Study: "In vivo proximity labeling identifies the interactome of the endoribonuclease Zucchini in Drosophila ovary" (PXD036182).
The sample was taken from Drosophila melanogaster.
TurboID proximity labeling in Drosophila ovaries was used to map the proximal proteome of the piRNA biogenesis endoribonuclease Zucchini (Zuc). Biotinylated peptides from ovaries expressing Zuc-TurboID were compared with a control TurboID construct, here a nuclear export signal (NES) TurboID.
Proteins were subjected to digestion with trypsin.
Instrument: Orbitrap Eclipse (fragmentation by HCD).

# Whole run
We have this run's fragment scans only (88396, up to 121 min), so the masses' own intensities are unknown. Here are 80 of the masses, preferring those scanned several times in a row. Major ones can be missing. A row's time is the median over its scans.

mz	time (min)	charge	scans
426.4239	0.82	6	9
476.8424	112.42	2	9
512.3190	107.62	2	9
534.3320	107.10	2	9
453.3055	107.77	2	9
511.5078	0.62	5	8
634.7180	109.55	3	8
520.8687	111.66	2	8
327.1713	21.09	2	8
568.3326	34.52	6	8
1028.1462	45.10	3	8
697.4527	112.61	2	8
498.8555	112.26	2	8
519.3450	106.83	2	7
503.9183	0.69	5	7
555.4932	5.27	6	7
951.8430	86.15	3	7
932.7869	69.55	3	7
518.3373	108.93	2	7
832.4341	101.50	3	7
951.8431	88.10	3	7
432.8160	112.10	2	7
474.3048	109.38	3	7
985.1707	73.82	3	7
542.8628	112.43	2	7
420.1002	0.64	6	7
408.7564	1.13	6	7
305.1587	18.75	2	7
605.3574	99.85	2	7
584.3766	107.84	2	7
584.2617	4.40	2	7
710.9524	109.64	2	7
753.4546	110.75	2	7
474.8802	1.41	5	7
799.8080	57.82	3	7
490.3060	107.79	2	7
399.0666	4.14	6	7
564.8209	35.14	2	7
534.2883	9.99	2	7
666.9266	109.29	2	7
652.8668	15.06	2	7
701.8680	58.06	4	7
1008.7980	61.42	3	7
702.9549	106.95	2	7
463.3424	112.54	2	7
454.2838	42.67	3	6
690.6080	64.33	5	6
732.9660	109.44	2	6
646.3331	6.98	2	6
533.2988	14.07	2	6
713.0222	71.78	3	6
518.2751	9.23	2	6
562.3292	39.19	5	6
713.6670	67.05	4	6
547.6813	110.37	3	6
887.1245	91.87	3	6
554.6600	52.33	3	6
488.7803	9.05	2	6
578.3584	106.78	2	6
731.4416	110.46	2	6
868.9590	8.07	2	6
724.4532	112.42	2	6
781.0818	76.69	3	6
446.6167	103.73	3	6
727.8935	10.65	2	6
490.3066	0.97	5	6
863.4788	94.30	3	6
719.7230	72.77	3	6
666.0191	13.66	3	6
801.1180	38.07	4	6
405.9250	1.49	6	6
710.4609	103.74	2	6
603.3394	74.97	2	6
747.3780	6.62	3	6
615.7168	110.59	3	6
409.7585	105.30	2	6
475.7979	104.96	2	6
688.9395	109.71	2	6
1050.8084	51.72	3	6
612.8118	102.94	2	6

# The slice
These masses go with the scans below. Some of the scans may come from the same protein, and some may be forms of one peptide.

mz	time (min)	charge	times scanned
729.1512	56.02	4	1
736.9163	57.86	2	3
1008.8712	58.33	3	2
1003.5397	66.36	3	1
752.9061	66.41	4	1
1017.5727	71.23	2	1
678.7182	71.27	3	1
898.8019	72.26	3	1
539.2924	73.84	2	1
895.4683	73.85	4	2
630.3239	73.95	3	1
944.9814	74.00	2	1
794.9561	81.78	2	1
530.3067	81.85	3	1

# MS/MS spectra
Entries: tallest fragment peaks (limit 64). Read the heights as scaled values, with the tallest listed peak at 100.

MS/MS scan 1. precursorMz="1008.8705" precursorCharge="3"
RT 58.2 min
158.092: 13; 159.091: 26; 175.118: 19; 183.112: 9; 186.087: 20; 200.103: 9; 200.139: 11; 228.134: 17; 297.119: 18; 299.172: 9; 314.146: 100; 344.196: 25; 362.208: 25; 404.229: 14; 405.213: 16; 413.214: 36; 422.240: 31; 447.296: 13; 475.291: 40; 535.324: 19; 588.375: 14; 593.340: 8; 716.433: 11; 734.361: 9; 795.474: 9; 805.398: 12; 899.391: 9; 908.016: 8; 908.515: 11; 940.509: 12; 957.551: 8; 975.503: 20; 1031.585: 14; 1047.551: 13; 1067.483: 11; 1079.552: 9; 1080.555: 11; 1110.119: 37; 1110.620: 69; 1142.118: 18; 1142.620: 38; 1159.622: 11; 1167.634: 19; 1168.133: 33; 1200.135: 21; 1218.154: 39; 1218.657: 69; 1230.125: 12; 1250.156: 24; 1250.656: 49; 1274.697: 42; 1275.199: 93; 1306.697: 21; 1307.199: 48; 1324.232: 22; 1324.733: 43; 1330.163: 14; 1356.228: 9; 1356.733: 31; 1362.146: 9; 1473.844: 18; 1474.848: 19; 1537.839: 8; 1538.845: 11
Matched peaks:
- y1 +R, 175.118
- y13, 1537.839
- y20(2+), 1142.118
- y22(2+) +TD, 1250.156
- y23(2+) +L, 1306.697
- y24(2+) +V, 1356.228
- b2 +NA, 186.087
- b3 +Q, 314.146
- b4 +V, 413.214
- y13-CH4SO, 1473.844
- y20-CH4SO(2+), 1110.119
- y22-CH4SO(2+), 1218.154
- y23-CH4SO(2+), 1274.697
- y24-CH4SO(2+), 1324.232
- b3-NH3, 297.119
- a2, 158.092
- y20-CH4SO(2+) 13C, 1110.620
- y20(2+) 13C, 1142.620
- y22-CH4SO(2+) 13C, 1218.657
- y22(2+) 13C, 1250.656
- y23-CH4SO(2+) 13C, 1275.199
- y23(2+) 13C, 1307.199
- y24-CH4SO(2+) 13C, 1324.733
- y13-CH4SO 13C, 1474.848
- y13 13C, 1538.845
Peptide call: NAQVLTDGTFVQGRPPLLLYGTM(+15.99)VYVR - fairly high, 90%

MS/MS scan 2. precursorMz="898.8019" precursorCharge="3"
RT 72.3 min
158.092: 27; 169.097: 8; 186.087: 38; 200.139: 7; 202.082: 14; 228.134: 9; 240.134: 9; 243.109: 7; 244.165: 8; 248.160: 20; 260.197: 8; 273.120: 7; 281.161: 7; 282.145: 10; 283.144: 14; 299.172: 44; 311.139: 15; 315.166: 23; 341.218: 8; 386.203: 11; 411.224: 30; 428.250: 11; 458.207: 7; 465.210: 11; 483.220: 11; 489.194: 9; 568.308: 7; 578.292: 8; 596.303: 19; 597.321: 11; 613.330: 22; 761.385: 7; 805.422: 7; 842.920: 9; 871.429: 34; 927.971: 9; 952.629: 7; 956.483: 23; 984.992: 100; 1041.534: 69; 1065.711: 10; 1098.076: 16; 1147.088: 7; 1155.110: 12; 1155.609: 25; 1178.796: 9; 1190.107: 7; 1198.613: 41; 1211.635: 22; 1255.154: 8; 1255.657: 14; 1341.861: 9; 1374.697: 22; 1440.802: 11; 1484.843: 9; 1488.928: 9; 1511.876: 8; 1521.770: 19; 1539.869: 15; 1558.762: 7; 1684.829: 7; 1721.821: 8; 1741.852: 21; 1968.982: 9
Matched peaks:
- y2 +TK, 248.160
- y3 +Y, 411.224
- y5 +SV, 597.321
- y11, 1211.635
- y12 +Y, 1374.697
- y13 +F, 1521.770
- y13(2+), 761.385
- y14 +Y, 1684.829
- y14(2+), 842.920
- y15 +G, 1741.852
- y15(2+), 871.429
- y16(2+) +I, 927.971
- y17(2+) +G, 956.483
- y18 +G, 1968.982
- y18(2+), 984.992
- y19(2+) +L, 1041.534
- y20(2+) +L, 1098.076
- y22(2+) +SN, 1198.613
- y23(2+) +L, 1255.154
- b2 +NA, 186.087
- b3 +L, 299.172
- b4 +S, 386.203
- b6 +NL, 613.330
- y22-NH3(2+), 1190.107
- b3-H2O, 281.161
- b3-NH3, 282.145
- b5-NH3, 483.220
- b6-NH3, 596.303
- b12-H2O, 1155.609
- a2, 158.092
- int NL-CO, 200.139
- int SN, 202.082
- int NL, 228.134
- int YF-CO, 283.144
- int YF, 311.139
- int LSN, 315.166
- int NLL, 341.218
- int LSNL, 428.250
- y23(2+) 13C, 1255.657
Peptide call: NALSNLLGGIGYFYGSSRVQSVYTK - high, 99%

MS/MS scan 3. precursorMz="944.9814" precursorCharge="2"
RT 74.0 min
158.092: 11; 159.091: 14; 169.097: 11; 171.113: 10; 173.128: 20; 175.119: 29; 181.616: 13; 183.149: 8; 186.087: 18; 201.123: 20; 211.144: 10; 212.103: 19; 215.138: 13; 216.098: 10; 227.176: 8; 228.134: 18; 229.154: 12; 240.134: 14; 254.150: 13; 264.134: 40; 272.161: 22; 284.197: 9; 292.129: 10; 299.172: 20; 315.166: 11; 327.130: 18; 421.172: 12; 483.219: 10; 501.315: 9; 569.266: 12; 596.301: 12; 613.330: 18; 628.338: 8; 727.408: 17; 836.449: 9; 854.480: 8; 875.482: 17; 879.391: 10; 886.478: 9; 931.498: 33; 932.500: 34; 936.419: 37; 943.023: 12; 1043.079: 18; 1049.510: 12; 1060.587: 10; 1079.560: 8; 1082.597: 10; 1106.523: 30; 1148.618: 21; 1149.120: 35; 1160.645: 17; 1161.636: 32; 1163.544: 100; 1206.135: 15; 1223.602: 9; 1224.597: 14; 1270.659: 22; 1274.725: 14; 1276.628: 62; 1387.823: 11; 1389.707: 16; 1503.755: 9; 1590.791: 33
Against scan 2, this peptide measures about 805.44 Da lighter. Recurring here: that scan's b2, b3 and b6. Moved by the same mass: scan 2's y12 to 569.266 (y5 here), y14 to 879.391 (y7 here), y15 to 936.419 (y8 here), y18 to 1163.544 (y11 here).
Matched peaks:
- y1 +R, 175.119
- y5, 569.266
- y7 +YF, 879.391
- y8 +G, 936.419
- y9 +I, 1049.510
- y10 +G, 1106.523
- y11 +G, 1163.544
- y12 +L, 1276.628
- y13 +L, 1389.707
- y14 +N, 1503.755
- y15 +S, 1590.791
- b2 +NA, 186.087
- b3 +L, 299.172
- b6 +SNL, 613.330
- b5-NH3, 483.219
- b6-NH3, 596.301
- a2, 158.092
- int LGG, 228.134
- int ALS-H2O, 254.150
- int ALS, 272.161
- int LLG, 284.197
- int LSN, 315.166
Peptide call: NALSNLLGGIGYFYGSSR - high, 99%

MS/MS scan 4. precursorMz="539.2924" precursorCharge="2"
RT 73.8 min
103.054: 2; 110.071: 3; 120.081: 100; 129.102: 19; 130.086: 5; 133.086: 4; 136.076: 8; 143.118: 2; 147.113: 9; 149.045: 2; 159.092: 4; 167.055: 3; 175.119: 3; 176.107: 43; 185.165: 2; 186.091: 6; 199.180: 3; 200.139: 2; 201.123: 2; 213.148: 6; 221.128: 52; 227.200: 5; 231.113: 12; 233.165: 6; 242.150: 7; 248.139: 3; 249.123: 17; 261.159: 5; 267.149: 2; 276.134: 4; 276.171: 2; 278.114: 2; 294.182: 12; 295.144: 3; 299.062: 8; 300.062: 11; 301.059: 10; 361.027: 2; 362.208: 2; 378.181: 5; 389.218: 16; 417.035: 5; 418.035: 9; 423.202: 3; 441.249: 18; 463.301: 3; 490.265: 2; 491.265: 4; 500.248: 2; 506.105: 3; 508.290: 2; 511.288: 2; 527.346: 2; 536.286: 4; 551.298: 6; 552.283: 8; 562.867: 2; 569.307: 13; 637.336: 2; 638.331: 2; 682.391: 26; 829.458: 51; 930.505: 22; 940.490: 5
Matched peaks:
- y1 +K, 147.113
- y2 +F, 294.182
- y3 +F, 441.249
- y4 +Q, 569.307
- y5 +L, 682.391
- y6 +F, 829.458
- y7 +T, 930.505
- b2 +FT, 249.123
- b5 +FLQ, 637.336
- y1-H2O, 129.102
- y1-NH3, 130.086
- y2-H2O, 276.171
- y4-H2O, 551.298
- y4-NH3, 552.283
- b2-H2O, 231.113
- b3-H2O, 378.181
- b4-H2O, 491.265
- a2, 221.128
- int FL-CO, 233.165
- int LQ, 242.150
- int QF-CO, 248.139
- int FL, 261.159
- int FF-CO, 267.149
- int QF, 276.134
- int FF, 295.144
- int TFL, 362.208
- int FLQ, 389.218
- int QFF, 423.202
- int TFLQ, 490.265
- int FLQF, 536.286
- imm. F, 120.081
Peptide call: FTFLQFFK - high, 99%

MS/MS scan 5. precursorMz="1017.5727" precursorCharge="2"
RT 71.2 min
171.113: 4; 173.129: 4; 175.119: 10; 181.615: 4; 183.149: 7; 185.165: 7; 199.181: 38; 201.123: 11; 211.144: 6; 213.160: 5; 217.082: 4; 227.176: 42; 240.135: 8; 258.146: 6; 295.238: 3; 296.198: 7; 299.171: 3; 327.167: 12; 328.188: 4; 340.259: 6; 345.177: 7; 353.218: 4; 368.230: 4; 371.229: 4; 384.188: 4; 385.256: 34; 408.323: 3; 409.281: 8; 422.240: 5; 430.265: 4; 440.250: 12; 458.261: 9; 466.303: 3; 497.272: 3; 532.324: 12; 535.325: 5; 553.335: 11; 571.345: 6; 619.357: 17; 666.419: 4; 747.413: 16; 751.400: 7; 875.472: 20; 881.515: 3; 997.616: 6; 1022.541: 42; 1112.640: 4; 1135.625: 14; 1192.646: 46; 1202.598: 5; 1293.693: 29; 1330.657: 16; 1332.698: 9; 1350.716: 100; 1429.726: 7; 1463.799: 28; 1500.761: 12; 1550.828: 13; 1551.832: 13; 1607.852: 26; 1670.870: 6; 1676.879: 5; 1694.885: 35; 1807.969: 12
Matched peaks:
- y1 +R, 175.119
- y3 +PL, 385.256
- y4 +F, 532.324
- y5 +S, 619.357
- y6 +Q, 747.413
- y7 +Q, 875.472
- y8 +F, 1022.541
- y9 +L, 1135.625
- y10 +G, 1192.646
- y11 +T, 1293.693
- y12 +G, 1350.716
- y13 +L, 1463.799
- y14 +S, 1550.828
- y15 +G, 1607.852
- y16 +S, 1694.885
- y17 +L, 1807.969
- b2 +LL, 227.176
- b3 +L, 340.259
- b6 +SGS, 571.345
- y3-NH3, 368.230
- y12-H2O, 1332.698
- y16-H2O, 1676.879
- b4-H2O, 409.281
- b5-H2O, 466.303
- b6-H2O, 553.335
- b7-H2O, 666.419
- b10-H2O, 881.515
- a2, 199.181
- int LG, 171.113
- int LS-CO, 173.129
- int PL-CO, 183.149
- int LS, 201.123
- int PL, 211.144
- int LSG-H2O, 240.135
- int LSG, 258.146
- int LSGS, 345.177
- int LLSG, 371.229
- y14 13C, 1551.832
Peptide call: LLLSGSLGTGLFQQSFPLR - high, 99%

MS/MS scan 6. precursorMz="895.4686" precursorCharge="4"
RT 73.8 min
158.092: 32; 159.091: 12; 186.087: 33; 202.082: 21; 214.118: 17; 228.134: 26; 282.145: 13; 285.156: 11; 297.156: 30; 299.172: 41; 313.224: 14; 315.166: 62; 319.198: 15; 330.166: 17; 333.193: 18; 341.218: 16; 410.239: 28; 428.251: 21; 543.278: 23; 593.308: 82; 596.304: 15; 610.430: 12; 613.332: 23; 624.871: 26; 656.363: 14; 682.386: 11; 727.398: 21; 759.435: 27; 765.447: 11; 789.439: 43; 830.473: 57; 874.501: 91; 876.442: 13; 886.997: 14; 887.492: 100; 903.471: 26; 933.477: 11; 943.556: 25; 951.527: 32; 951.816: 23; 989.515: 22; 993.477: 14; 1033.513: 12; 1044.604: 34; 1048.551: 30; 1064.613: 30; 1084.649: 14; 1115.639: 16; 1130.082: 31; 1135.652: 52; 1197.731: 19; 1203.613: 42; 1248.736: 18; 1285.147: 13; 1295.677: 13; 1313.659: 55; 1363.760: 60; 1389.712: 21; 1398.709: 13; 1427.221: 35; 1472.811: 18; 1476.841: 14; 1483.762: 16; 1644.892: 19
Compared with scan 2, the neutral mass is about 884.46 Da heavier. Shared peaks include scan 2's b2, b3 and b6. Moved by the same mass, divided by the ion's charge: scan 2's y3 to 1295.677 (y10 here), y13(2+) to 1203.613 (y20(2+) here), y14(2+) to 1285.147 (y21(2+) here), y15(2+) to 1313.659 (y22(2+) here), y17(2+) to 1398.709 (y24(2+) here).
Matched peaks:
- y2 +WK, 333.193
- y4 +PY, 593.308
- y4(2+), 297.156
- y7 +NPV, 903.471
- y10 +YTK, 1295.677
- y18(2+), 1048.551
- y19(2+) +Y, 1130.082
- y20(2+) +F, 1203.613
- y21(2+) +Y, 1285.147
- y22(2+) +G, 1313.659
- y24(2+) +GI, 1398.709
- y25(2+) +G, 1427.221
- y25(3+), 951.816
- y26(3+) +L, 989.515
- b2 +NA, 186.087
- b3 +L, 299.172
- b6 +SNL, 613.332
- b14, 1483.762
- y24-H2O(2+), 1389.712
- b3-NH3, 282.145
- b6-NH3, 596.304
- a2, 158.092
- int LGG, 228.134
- int GGIG, 285.156
- int LSN, 315.166
- int NLL, 341.218
- int LSNL, 428.251
- imm. W, 159.091
Peptide call: NALSNLLGGIGYFYGSSRVQSVYTKNPVPYWK - fairly high, 90%

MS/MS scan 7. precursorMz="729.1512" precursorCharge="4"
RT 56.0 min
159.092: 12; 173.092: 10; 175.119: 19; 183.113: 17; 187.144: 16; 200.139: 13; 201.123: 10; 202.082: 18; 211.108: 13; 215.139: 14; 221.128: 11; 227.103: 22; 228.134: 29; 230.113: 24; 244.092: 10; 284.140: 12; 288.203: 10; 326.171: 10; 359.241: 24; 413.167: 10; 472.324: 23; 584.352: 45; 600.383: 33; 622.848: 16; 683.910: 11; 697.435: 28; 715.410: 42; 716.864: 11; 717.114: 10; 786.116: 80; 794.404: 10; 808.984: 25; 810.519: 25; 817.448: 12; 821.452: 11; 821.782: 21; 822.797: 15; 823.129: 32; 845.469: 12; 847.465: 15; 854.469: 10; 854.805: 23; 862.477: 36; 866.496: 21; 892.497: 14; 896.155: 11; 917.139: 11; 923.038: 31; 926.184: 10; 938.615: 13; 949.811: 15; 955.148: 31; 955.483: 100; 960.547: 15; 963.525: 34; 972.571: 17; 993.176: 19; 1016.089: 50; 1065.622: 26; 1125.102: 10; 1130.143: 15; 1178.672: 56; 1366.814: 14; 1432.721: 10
Matched peaks:
- y1 +R, 175.119
- y3 +IA, 359.241
- y5 +PQ, 584.352
- y6 +L, 697.435
- y7 +I, 810.519
- y8 +K, 938.615
- y12, 1366.814
- y12(2+), 683.910
- y14(2+) +HI, 808.984
- y15(2+) +D, 866.496
- y16(2+) +L, 923.038
- y17(2+) +V, 972.571
- y18(2+) +S, 1016.089
- y19(2+) +V, 1065.622
- y20(2+) +E, 1130.143
- y21(2+) +P, 1178.672
- y21(3+), 786.116
- y24(3+) +SDQ, 896.155
- b2 +IN, 228.134
- b2-NH3, 211.108
- b4-NH3, 413.167
- a2, 200.139
- int IT-CO, 187.144
- int NS, 202.082
- int IT, 215.139
- int PE, 227.103
- int TQ, 230.113
- int DQ, 244.092
- int PEV, 326.171
Peptide call: INSDQPEVSVLDHITQQAKILPQIAR - high, 99%

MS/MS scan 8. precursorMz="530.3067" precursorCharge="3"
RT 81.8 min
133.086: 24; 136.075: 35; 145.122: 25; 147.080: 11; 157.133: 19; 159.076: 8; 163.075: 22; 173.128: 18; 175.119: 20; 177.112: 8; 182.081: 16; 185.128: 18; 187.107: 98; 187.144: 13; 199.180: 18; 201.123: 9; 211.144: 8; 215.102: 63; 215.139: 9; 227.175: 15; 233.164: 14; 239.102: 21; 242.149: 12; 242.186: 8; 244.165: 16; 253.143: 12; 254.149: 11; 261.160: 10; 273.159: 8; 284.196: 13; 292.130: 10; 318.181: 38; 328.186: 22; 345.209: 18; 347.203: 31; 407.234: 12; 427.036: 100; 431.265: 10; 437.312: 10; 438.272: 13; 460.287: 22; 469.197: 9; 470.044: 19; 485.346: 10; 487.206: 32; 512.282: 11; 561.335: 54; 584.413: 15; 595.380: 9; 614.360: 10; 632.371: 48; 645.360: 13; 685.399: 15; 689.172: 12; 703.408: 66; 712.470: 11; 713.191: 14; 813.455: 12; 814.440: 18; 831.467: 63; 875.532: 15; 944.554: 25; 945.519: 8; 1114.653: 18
Matched peaks:
- y1 +R, 175.119
- y3 +AT, 347.203
- y4 +I, 460.287
- y5 +T, 561.335
- y6 +A, 632.371
- y7 +A, 703.408
- y8 +Q, 831.467
- y9 +L, 944.554
- y11 +GL, 1114.653
- b2 +DV, 215.102
- b3 +L, 328.186
- b6 +FGL, 645.360
- y6-H2O, 614.360
- y7-H2O, 685.399
- y8-H2O, 813.455
- y8-NH3, 814.440
- y8-H2O(2+), 407.234
- a2, 187.107
- int IA-CO, 157.133
- int IA, 185.128
- int TI-CO, 187.144
- int LL-CO, 199.180
- int TI, 215.139
- int LL, 227.175
- int LF-CO, 233.164
- int LQ, 242.149
- int LF, 261.160
- int GLL, 284.196
- int LFG, 318.181
- int LFGL, 431.265
Peptide call: DVLFGLLQAATIATR - high, 99%

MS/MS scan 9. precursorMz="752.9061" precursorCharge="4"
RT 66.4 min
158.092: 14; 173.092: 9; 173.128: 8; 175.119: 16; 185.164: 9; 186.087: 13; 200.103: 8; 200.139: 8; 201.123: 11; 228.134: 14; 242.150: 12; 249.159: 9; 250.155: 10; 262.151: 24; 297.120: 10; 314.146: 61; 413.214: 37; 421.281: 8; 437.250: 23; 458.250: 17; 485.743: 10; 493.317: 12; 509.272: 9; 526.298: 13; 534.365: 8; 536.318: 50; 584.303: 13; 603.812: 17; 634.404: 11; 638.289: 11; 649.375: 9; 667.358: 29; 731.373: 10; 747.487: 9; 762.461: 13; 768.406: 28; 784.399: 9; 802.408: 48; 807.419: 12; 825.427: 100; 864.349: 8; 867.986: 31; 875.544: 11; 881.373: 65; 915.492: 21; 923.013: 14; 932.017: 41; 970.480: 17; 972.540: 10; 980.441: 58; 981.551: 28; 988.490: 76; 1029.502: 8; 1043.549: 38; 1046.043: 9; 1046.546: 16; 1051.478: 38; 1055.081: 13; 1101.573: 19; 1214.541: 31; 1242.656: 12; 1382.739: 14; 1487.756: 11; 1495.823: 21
Relative to scan 1, the neutral mass is about 15.99 Da lighter. Recurring here: scan 1's b2, b3, b4 and y1.
Matched peaks:
- y1 +R, 175.119
- y3 +YV, 437.250
- y4 +V, 536.318
- y5 +M, 667.358
- y6 +T, 768.406
- y7 +G, 825.427
- y8 +Y, 988.490
- y9 +L, 1101.573
- y15(2+), 867.986
- y16(2+) +Q, 932.017
- y17(2+) +V, 981.551
- y18(2+) +F, 1055.081
- b2 +NA, 186.087
- b3 +Q, 314.146
- b4 +V, 413.214
- b5 +L, 526.298
- b14, 1487.756
- y7-H2O, 807.419
- y8-H2O, 970.480
- y8-H2O(2+), 485.743
- y16-H2O(2+), 923.013
- y17-H2O(2+), 972.540
- b3-NH3, 297.120
- b5-NH3, 509.272
- b10-H2O, 1029.502
- b15-NH3(2+), 784.399
- a2, 158.092
- int AQ, 200.103
- int QV-CO, 200.139
- int QV, 228.134
- int PPLL, 421.281
- int PPLLL, 534.365
Peptide call: NAQVLTDGTFVQGRPPLLLYGTMVYVR - high, 99%
Likely interfering peptide: SPSQALFALQYAVENNFDSR/3 at m/z 753.04, with y2 262.151, b6 584.303, y5 638.289, b7 731.373, b8 802.408, y7 881.373, b9 915.492, y8 980.441, b10 1043.549, y9 1051.478, y10 1214.541

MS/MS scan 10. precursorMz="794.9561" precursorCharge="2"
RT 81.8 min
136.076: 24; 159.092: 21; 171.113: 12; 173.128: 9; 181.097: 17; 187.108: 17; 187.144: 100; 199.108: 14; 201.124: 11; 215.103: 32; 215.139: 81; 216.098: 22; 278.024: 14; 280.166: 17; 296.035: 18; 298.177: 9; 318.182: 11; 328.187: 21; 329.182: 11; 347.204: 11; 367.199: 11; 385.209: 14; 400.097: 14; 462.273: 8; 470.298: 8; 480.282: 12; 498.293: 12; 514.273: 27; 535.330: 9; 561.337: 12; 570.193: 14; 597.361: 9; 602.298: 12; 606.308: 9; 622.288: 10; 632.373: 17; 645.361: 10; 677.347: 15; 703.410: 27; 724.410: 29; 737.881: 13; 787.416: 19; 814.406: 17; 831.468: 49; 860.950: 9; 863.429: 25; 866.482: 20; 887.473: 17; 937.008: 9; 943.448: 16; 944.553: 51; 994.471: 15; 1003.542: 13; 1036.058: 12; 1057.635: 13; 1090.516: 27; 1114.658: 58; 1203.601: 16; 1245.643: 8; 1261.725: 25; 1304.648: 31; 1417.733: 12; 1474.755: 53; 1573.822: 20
Same neutral mass as scan 8, at another charge and at about the same time. Recurring here: that scan's b6, y3, y5, y6, y7, y8, y9 and y11.
Matched peaks:
- y3 +ATR, 347.204
- y5 +TI, 561.337
- y6 +A, 632.373
- y7 +A, 703.410
- y8 +Q, 831.468
- y9 +L, 944.553
- y10 +L, 1057.635
- y11 +G, 1114.658
- y12 +F, 1261.725
- b2 +DV, 215.103
- b3 +L, 328.187
- b6 +FGL, 645.361
- a2, 187.108
- int LFG, 318.182
Peptide call: DVLFGLLQAATIATR - high, 99%
Likely interfering peptide: LC(+57.02)TLNPSSTVAYFFEVVNQHAAPIPQGGR/4 at m/z 794.15, with y5 514.273, b5 602.298, y7 724.410, y9 866.482, y10 1003.542, y12 1245.643

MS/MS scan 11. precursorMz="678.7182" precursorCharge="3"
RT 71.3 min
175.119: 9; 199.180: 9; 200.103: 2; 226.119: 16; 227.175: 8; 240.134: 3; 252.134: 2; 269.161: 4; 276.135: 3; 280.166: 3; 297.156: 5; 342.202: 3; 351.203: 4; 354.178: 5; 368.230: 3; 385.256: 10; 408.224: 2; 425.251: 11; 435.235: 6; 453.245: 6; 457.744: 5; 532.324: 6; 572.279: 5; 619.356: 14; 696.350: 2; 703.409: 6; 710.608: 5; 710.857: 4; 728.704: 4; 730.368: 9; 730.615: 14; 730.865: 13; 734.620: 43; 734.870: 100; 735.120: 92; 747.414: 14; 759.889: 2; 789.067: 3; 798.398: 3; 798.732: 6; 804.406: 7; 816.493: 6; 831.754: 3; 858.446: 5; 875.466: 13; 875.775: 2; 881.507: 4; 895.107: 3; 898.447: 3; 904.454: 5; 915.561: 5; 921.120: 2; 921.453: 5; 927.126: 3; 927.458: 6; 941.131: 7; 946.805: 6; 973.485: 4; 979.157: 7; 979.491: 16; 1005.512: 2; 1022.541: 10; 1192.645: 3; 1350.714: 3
Same neutral mass as scan 5, in a different charge state and at about the same time. Recurring here: that scan's y3, y4, y5, y6, y7, y8, y10 and y12.
Matched peaks:
- y1 +R, 175.119
- y3 +PL, 385.256
- y4 +F, 532.324
- y5 +S, 619.356
- y6 +Q, 747.414
- y7 +Q, 875.466
- y8 +F, 1022.541
- y10 +GL, 1192.645
- y12 +GT, 1350.714
- b2 +LL, 227.175
- y3-NH3, 368.230
- y7-NH3, 858.446
- y8-NH3, 1005.512
- b10-H2O, 881.507
- a2, 199.180
Peptide call: LLLSGSLGTGLFQQSFPLR - high, 99%

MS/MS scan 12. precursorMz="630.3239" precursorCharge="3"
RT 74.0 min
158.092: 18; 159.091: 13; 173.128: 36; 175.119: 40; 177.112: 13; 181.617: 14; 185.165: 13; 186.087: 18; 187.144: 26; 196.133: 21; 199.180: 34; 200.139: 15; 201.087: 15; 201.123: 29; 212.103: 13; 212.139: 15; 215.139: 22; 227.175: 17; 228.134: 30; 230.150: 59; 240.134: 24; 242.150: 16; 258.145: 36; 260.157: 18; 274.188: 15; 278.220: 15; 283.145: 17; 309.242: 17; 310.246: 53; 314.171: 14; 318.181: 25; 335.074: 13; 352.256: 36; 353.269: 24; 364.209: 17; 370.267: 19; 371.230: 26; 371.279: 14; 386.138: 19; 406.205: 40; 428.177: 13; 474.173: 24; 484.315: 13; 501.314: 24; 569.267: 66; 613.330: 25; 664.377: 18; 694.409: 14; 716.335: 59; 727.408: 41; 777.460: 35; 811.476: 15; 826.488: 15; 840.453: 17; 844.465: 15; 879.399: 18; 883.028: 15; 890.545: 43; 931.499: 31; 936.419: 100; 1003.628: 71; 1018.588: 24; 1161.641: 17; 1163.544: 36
The same neutral mass as scan 3, at another charge and at about the same time. Shared peaks include that scan's b2, b6, y1, y5, y7, y8 and y11.
Matched peaks:
- y1 +R, 175.119
- y4 +GSS, 406.205
- y5 +Y, 569.267
- y6 +F, 716.335
- y7 +Y, 879.399
- y8 +G, 936.419
- y11 +GGI, 1163.544
- b2 +NA, 186.087
- b6, 613.330
- b9 +LGG, 840.453
- a2, 158.092
- int LGG, 228.134
Peptide call: NALSNLLGGIGYFYGSSR - high, 99%

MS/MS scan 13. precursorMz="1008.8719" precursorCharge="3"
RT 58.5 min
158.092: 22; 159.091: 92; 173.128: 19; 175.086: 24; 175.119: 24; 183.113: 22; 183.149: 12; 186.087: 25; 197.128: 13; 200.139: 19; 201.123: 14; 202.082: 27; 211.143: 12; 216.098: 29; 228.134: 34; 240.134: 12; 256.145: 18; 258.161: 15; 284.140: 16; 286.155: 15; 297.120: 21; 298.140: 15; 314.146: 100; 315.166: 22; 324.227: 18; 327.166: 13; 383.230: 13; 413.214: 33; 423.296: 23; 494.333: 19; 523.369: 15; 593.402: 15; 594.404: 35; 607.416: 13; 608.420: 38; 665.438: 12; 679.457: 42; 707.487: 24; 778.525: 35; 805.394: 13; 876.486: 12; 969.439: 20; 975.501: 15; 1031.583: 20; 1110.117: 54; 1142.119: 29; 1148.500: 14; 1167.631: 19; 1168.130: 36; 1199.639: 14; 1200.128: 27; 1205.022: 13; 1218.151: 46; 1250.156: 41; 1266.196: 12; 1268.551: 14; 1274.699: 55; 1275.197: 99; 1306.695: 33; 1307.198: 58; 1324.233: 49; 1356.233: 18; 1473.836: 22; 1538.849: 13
The same precursor as scan 1 and at about the same time. Recurring here: scan 1's b2, b3, b4, y1, y20(2+), y22(2+), y23(2+) and y24(2+).
Matched peaks:
- y1 +R, 175.119
- y20(2+), 1142.119
- y21(2+) +D, 1199.639
- y22(2+) +T, 1250.156
- y23(2+) +L, 1306.695
- y24(2+) +V, 1356.233
- b2 +NA, 186.087
- b3 +Q, 314.146
- b4 +V, 413.214
- y13-CH4SO, 1473.836
- y20-CH4SO(2+), 1110.117
- y21-CH4SO(2+), 1167.631
- y22-CH4SO(2+), 1218.151
- y23-CH4SO(2+), 1274.699
- y24-CH4SO(2+), 1324.233
- b3-NH3, 297.120
- a2, 158.092
- int PLL, 324.227
- y21-CH4SO(2+) 13C, 1168.130
- y23-CH4SO(2+) 13C, 1275.197
- y23(2+) 13C, 1307.198
Peptide call: NAQVLTDGTFVQGRPPLLLYGTM(+15.99)VYVR - fairly high, 90%

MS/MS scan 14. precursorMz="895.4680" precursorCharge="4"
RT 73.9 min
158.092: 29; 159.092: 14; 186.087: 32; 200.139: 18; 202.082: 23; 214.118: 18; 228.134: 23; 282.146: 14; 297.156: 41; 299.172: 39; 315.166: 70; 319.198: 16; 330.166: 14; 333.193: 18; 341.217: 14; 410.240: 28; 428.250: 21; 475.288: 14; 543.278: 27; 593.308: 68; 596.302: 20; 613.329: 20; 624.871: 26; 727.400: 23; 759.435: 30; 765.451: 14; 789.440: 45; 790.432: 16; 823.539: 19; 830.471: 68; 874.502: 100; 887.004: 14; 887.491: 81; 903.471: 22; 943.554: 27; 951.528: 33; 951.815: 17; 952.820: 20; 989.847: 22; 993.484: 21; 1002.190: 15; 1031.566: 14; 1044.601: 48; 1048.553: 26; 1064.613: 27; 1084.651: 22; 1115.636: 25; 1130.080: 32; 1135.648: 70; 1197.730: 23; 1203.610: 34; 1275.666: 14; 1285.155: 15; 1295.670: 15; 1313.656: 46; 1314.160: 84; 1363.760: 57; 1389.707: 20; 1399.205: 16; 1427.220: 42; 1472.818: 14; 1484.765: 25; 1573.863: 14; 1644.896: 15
Same precursor as scan 6 and at about the same time. Recurring here: scan 6's y10, y18(2+), y19(2+), y20(2+), y21(2+), y22(2+), y25(2+) and y25(3+).
Matched peaks:
- y2 +WK, 333.193
- y4 +PY, 593.308
- y4(2+), 297.156
- y7 +NPV, 903.471
- y8 +K, 1031.566
- y10 +YT, 1295.670
- y18(2+), 1048.553
- y19(2+) +Y, 1130.080
- y20(2+) +F, 1203.610
- y21(2+) +Y, 1285.155
- y22(2+) +G, 1313.656
- y25(2+) +GGI, 1427.220
- y25(3+), 951.815
- b2 +NA, 186.087
- b3 +L, 299.172
- b6 +SNL, 613.329
- y24-H2O(2+), 1389.707
- b3-NH3, 282.146
- b6-NH3, 596.302
- b28-H2O(2+), 1484.765
- a2, 158.092
- int LGG, 228.134
- int LSN, 315.166
- int NLL, 341.217
- int LSNL, 428.250
- imm. W, 159.092
- y22(2+) 13C, 1314.160
Peptide call: NALSNLLGGIGYFYGSSRVQSVYTKNPVPYWK - fairly high, 90%

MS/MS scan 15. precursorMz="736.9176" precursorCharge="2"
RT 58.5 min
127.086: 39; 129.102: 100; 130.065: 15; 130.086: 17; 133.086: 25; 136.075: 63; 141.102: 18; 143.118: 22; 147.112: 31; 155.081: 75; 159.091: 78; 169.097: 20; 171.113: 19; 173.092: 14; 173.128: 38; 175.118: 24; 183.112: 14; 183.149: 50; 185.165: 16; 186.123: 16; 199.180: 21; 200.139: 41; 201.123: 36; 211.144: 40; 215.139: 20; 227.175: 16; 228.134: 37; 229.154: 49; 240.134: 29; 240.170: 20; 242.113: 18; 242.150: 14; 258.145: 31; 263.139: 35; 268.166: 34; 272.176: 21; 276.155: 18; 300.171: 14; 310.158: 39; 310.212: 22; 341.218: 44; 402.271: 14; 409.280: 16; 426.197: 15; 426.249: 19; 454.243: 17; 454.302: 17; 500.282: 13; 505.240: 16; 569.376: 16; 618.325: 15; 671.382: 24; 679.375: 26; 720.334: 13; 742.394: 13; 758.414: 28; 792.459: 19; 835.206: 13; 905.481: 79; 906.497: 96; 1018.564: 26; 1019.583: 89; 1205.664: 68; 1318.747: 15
Matched peaks:
- y1 +K, 147.112
- y4 +LAA, 402.271
- y6 +NY, 679.375
- y7 +I, 792.459
- y8 +N, 906.497
- y9 +I, 1019.583
- y10 +W, 1205.664
- y11 +I, 1318.747
- b2 +GP, 155.081
- b3 +I, 268.166
- b4 +W, 454.243
- y1-H2O, 129.102
- y1-NH3, 130.086
- y2-H2O, 200.139
- y2-NH3, 201.123
- a2, 127.086
- a3, 240.170
- a4, 426.249
- int INI, 341.218
- int NINY, 505.240
- imm. Y, 136.075
- imm. W, 159.091
Peptide call: GPIWININYLAAK - high, 99%

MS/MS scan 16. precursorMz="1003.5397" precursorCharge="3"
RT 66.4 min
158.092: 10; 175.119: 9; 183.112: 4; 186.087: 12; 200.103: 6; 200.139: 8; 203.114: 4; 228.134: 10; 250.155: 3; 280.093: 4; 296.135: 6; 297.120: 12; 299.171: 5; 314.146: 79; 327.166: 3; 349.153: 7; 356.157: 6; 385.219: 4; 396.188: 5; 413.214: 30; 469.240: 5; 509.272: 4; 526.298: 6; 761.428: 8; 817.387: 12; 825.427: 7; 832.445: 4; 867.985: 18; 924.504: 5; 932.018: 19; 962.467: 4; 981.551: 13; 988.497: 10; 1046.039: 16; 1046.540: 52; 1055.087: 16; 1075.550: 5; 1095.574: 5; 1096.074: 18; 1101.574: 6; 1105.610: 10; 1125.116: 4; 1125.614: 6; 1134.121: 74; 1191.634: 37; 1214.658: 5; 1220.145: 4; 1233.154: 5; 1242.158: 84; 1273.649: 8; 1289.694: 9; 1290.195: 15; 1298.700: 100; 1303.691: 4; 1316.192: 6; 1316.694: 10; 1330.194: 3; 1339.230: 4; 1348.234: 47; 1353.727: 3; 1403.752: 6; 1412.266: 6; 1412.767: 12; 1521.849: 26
The same neutral mass as scan 9, in a different charge state and at about the same time. The peaks in common include scan 9's y1, y7, y8, y9, y15(2+), y16(2+), y17(2+) and y18(2+).
Matched peaks:
- y1 +R, 175.119
- y7, 825.427
- y8 +Y, 988.497
- y9 +L, 1101.574
- y10 +L, 1214.658
- y13 +PPL, 1521.849
- y13(2+), 761.428
- y15(2+) +GR, 867.985
- y16(2+) +Q, 932.018
- y17(2+) +V, 981.551
- y18(2+) +F, 1055.087
- y19(2+) +T, 1105.610
- y20(2+) +G, 1134.121
- y21(2+) +D, 1191.634
- y22(2+) +T, 1242.158
- y23(2+) +L, 1298.700
- y24(2+) +V, 1348.234
- y25(2+) +Q, 1412.266
- b2 +NA, 186.087
- b3 +Q, 314.146
- b4 +V, 413.214
- b5 +L, 526.298
- y20-H2O(2+), 1125.116
- y20-NH3(2+), 1125.614
- y22-H2O(2+), 1233.154
- y23-H2O(2+), 1289.694
- y23-NH3(2+), 1290.195
- y24-H2O(2+), 1339.230
- y25-NH3(2+), 1403.752
- b3-H2O, 296.135
- b3-NH3, 297.120
- b4-NH3, 396.188
- b5-NH3, 509.272
- a2, 158.092
- a4, 385.219
- int AQ, 200.103
- int QV-CO, 200.139
- int QV, 228.134
- int AQV, 299.171
- y25(2+) 13C, 1412.767
Peptide call: NAQVLTDGTFVQGRPPLLLYGTMVYVR - high, 99%

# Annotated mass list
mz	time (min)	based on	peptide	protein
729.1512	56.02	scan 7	INSDQPEVSVLDHITQQAKILPQIAR	Acyl-coenzyme A oxidase (Q9W3U0)
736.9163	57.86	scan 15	GPIWININYLAAK	Mannosyl-oligosaccharide glucosidase (A9UNC0)
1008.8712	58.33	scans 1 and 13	NAQVLTDGTFVQGRPPLLLYGTM(+15.99)VYVR	Acyl-coenzyme A oxidase (Q9W3U0)
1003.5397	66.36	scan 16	NAQVLTDGTFVQGRPPLLLYGTMVYVR	Acyl-coenzyme A oxidase (Q9W3U0)
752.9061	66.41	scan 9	NAQVLTDGTFVQGRPPLLLYGTMVYVR	Acyl-coenzyme A oxidase (Q9W3U0)
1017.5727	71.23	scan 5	LLLSGSLGTGLFQQSFPLR	Acyl-coenzyme A oxidase (Q9W3U0)
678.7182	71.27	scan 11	LLLSGSLGTGLFQQSFPLR	Acyl-coenzyme A oxidase (Q9W3U0)
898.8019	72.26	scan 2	NALSNLLGGIGYFYGSSRVQSVYTK	Mannosyl-oligosaccharide glucosidase (A9UNC0)
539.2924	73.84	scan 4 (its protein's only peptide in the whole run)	FTFLQFFK	hoe1 (rests on one peptide)
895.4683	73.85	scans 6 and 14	NALSNLLGGIGYFYGSSRVQSVYTKNPVPYWK	Mannosyl-oligosaccharide glucosidase (A9UNC0)
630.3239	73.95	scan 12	NALSNLLGGIGYFYGSSR	Mannosyl-oligosaccharide glucosidase (A9UNC0)
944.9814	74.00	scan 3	NALSNLLGGIGYFYGSSR	Mannosyl-oligosaccharide glucosidase (A9UNC0)
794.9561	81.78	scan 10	DVLFGLLQAATIATR	Acyl-coenzyme A oxidase (Q9W3U0)
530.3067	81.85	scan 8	DVLFGLLQAATIATR	Acyl-coenzyme A oxidase (Q9W3U0)

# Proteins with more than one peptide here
- Scans 1, 5, 7, 8, 9, 10, 11, 13 and 16: 4 peptides of Acyl-coenzyme A oxidase (Dmel\CG4586, Q9W3U0). These scans cover residues 100-118, 274-300, 306-320 and 330-355 of its 677 residues.
- Scans 2, 3, 6, 12, 14 and 15: 4 peptides of Mannosyl-oligosaccharide glucosidase (CG1597, A9UNC0). These scans cover residues 430-461 and 801-813 of its 886 residues.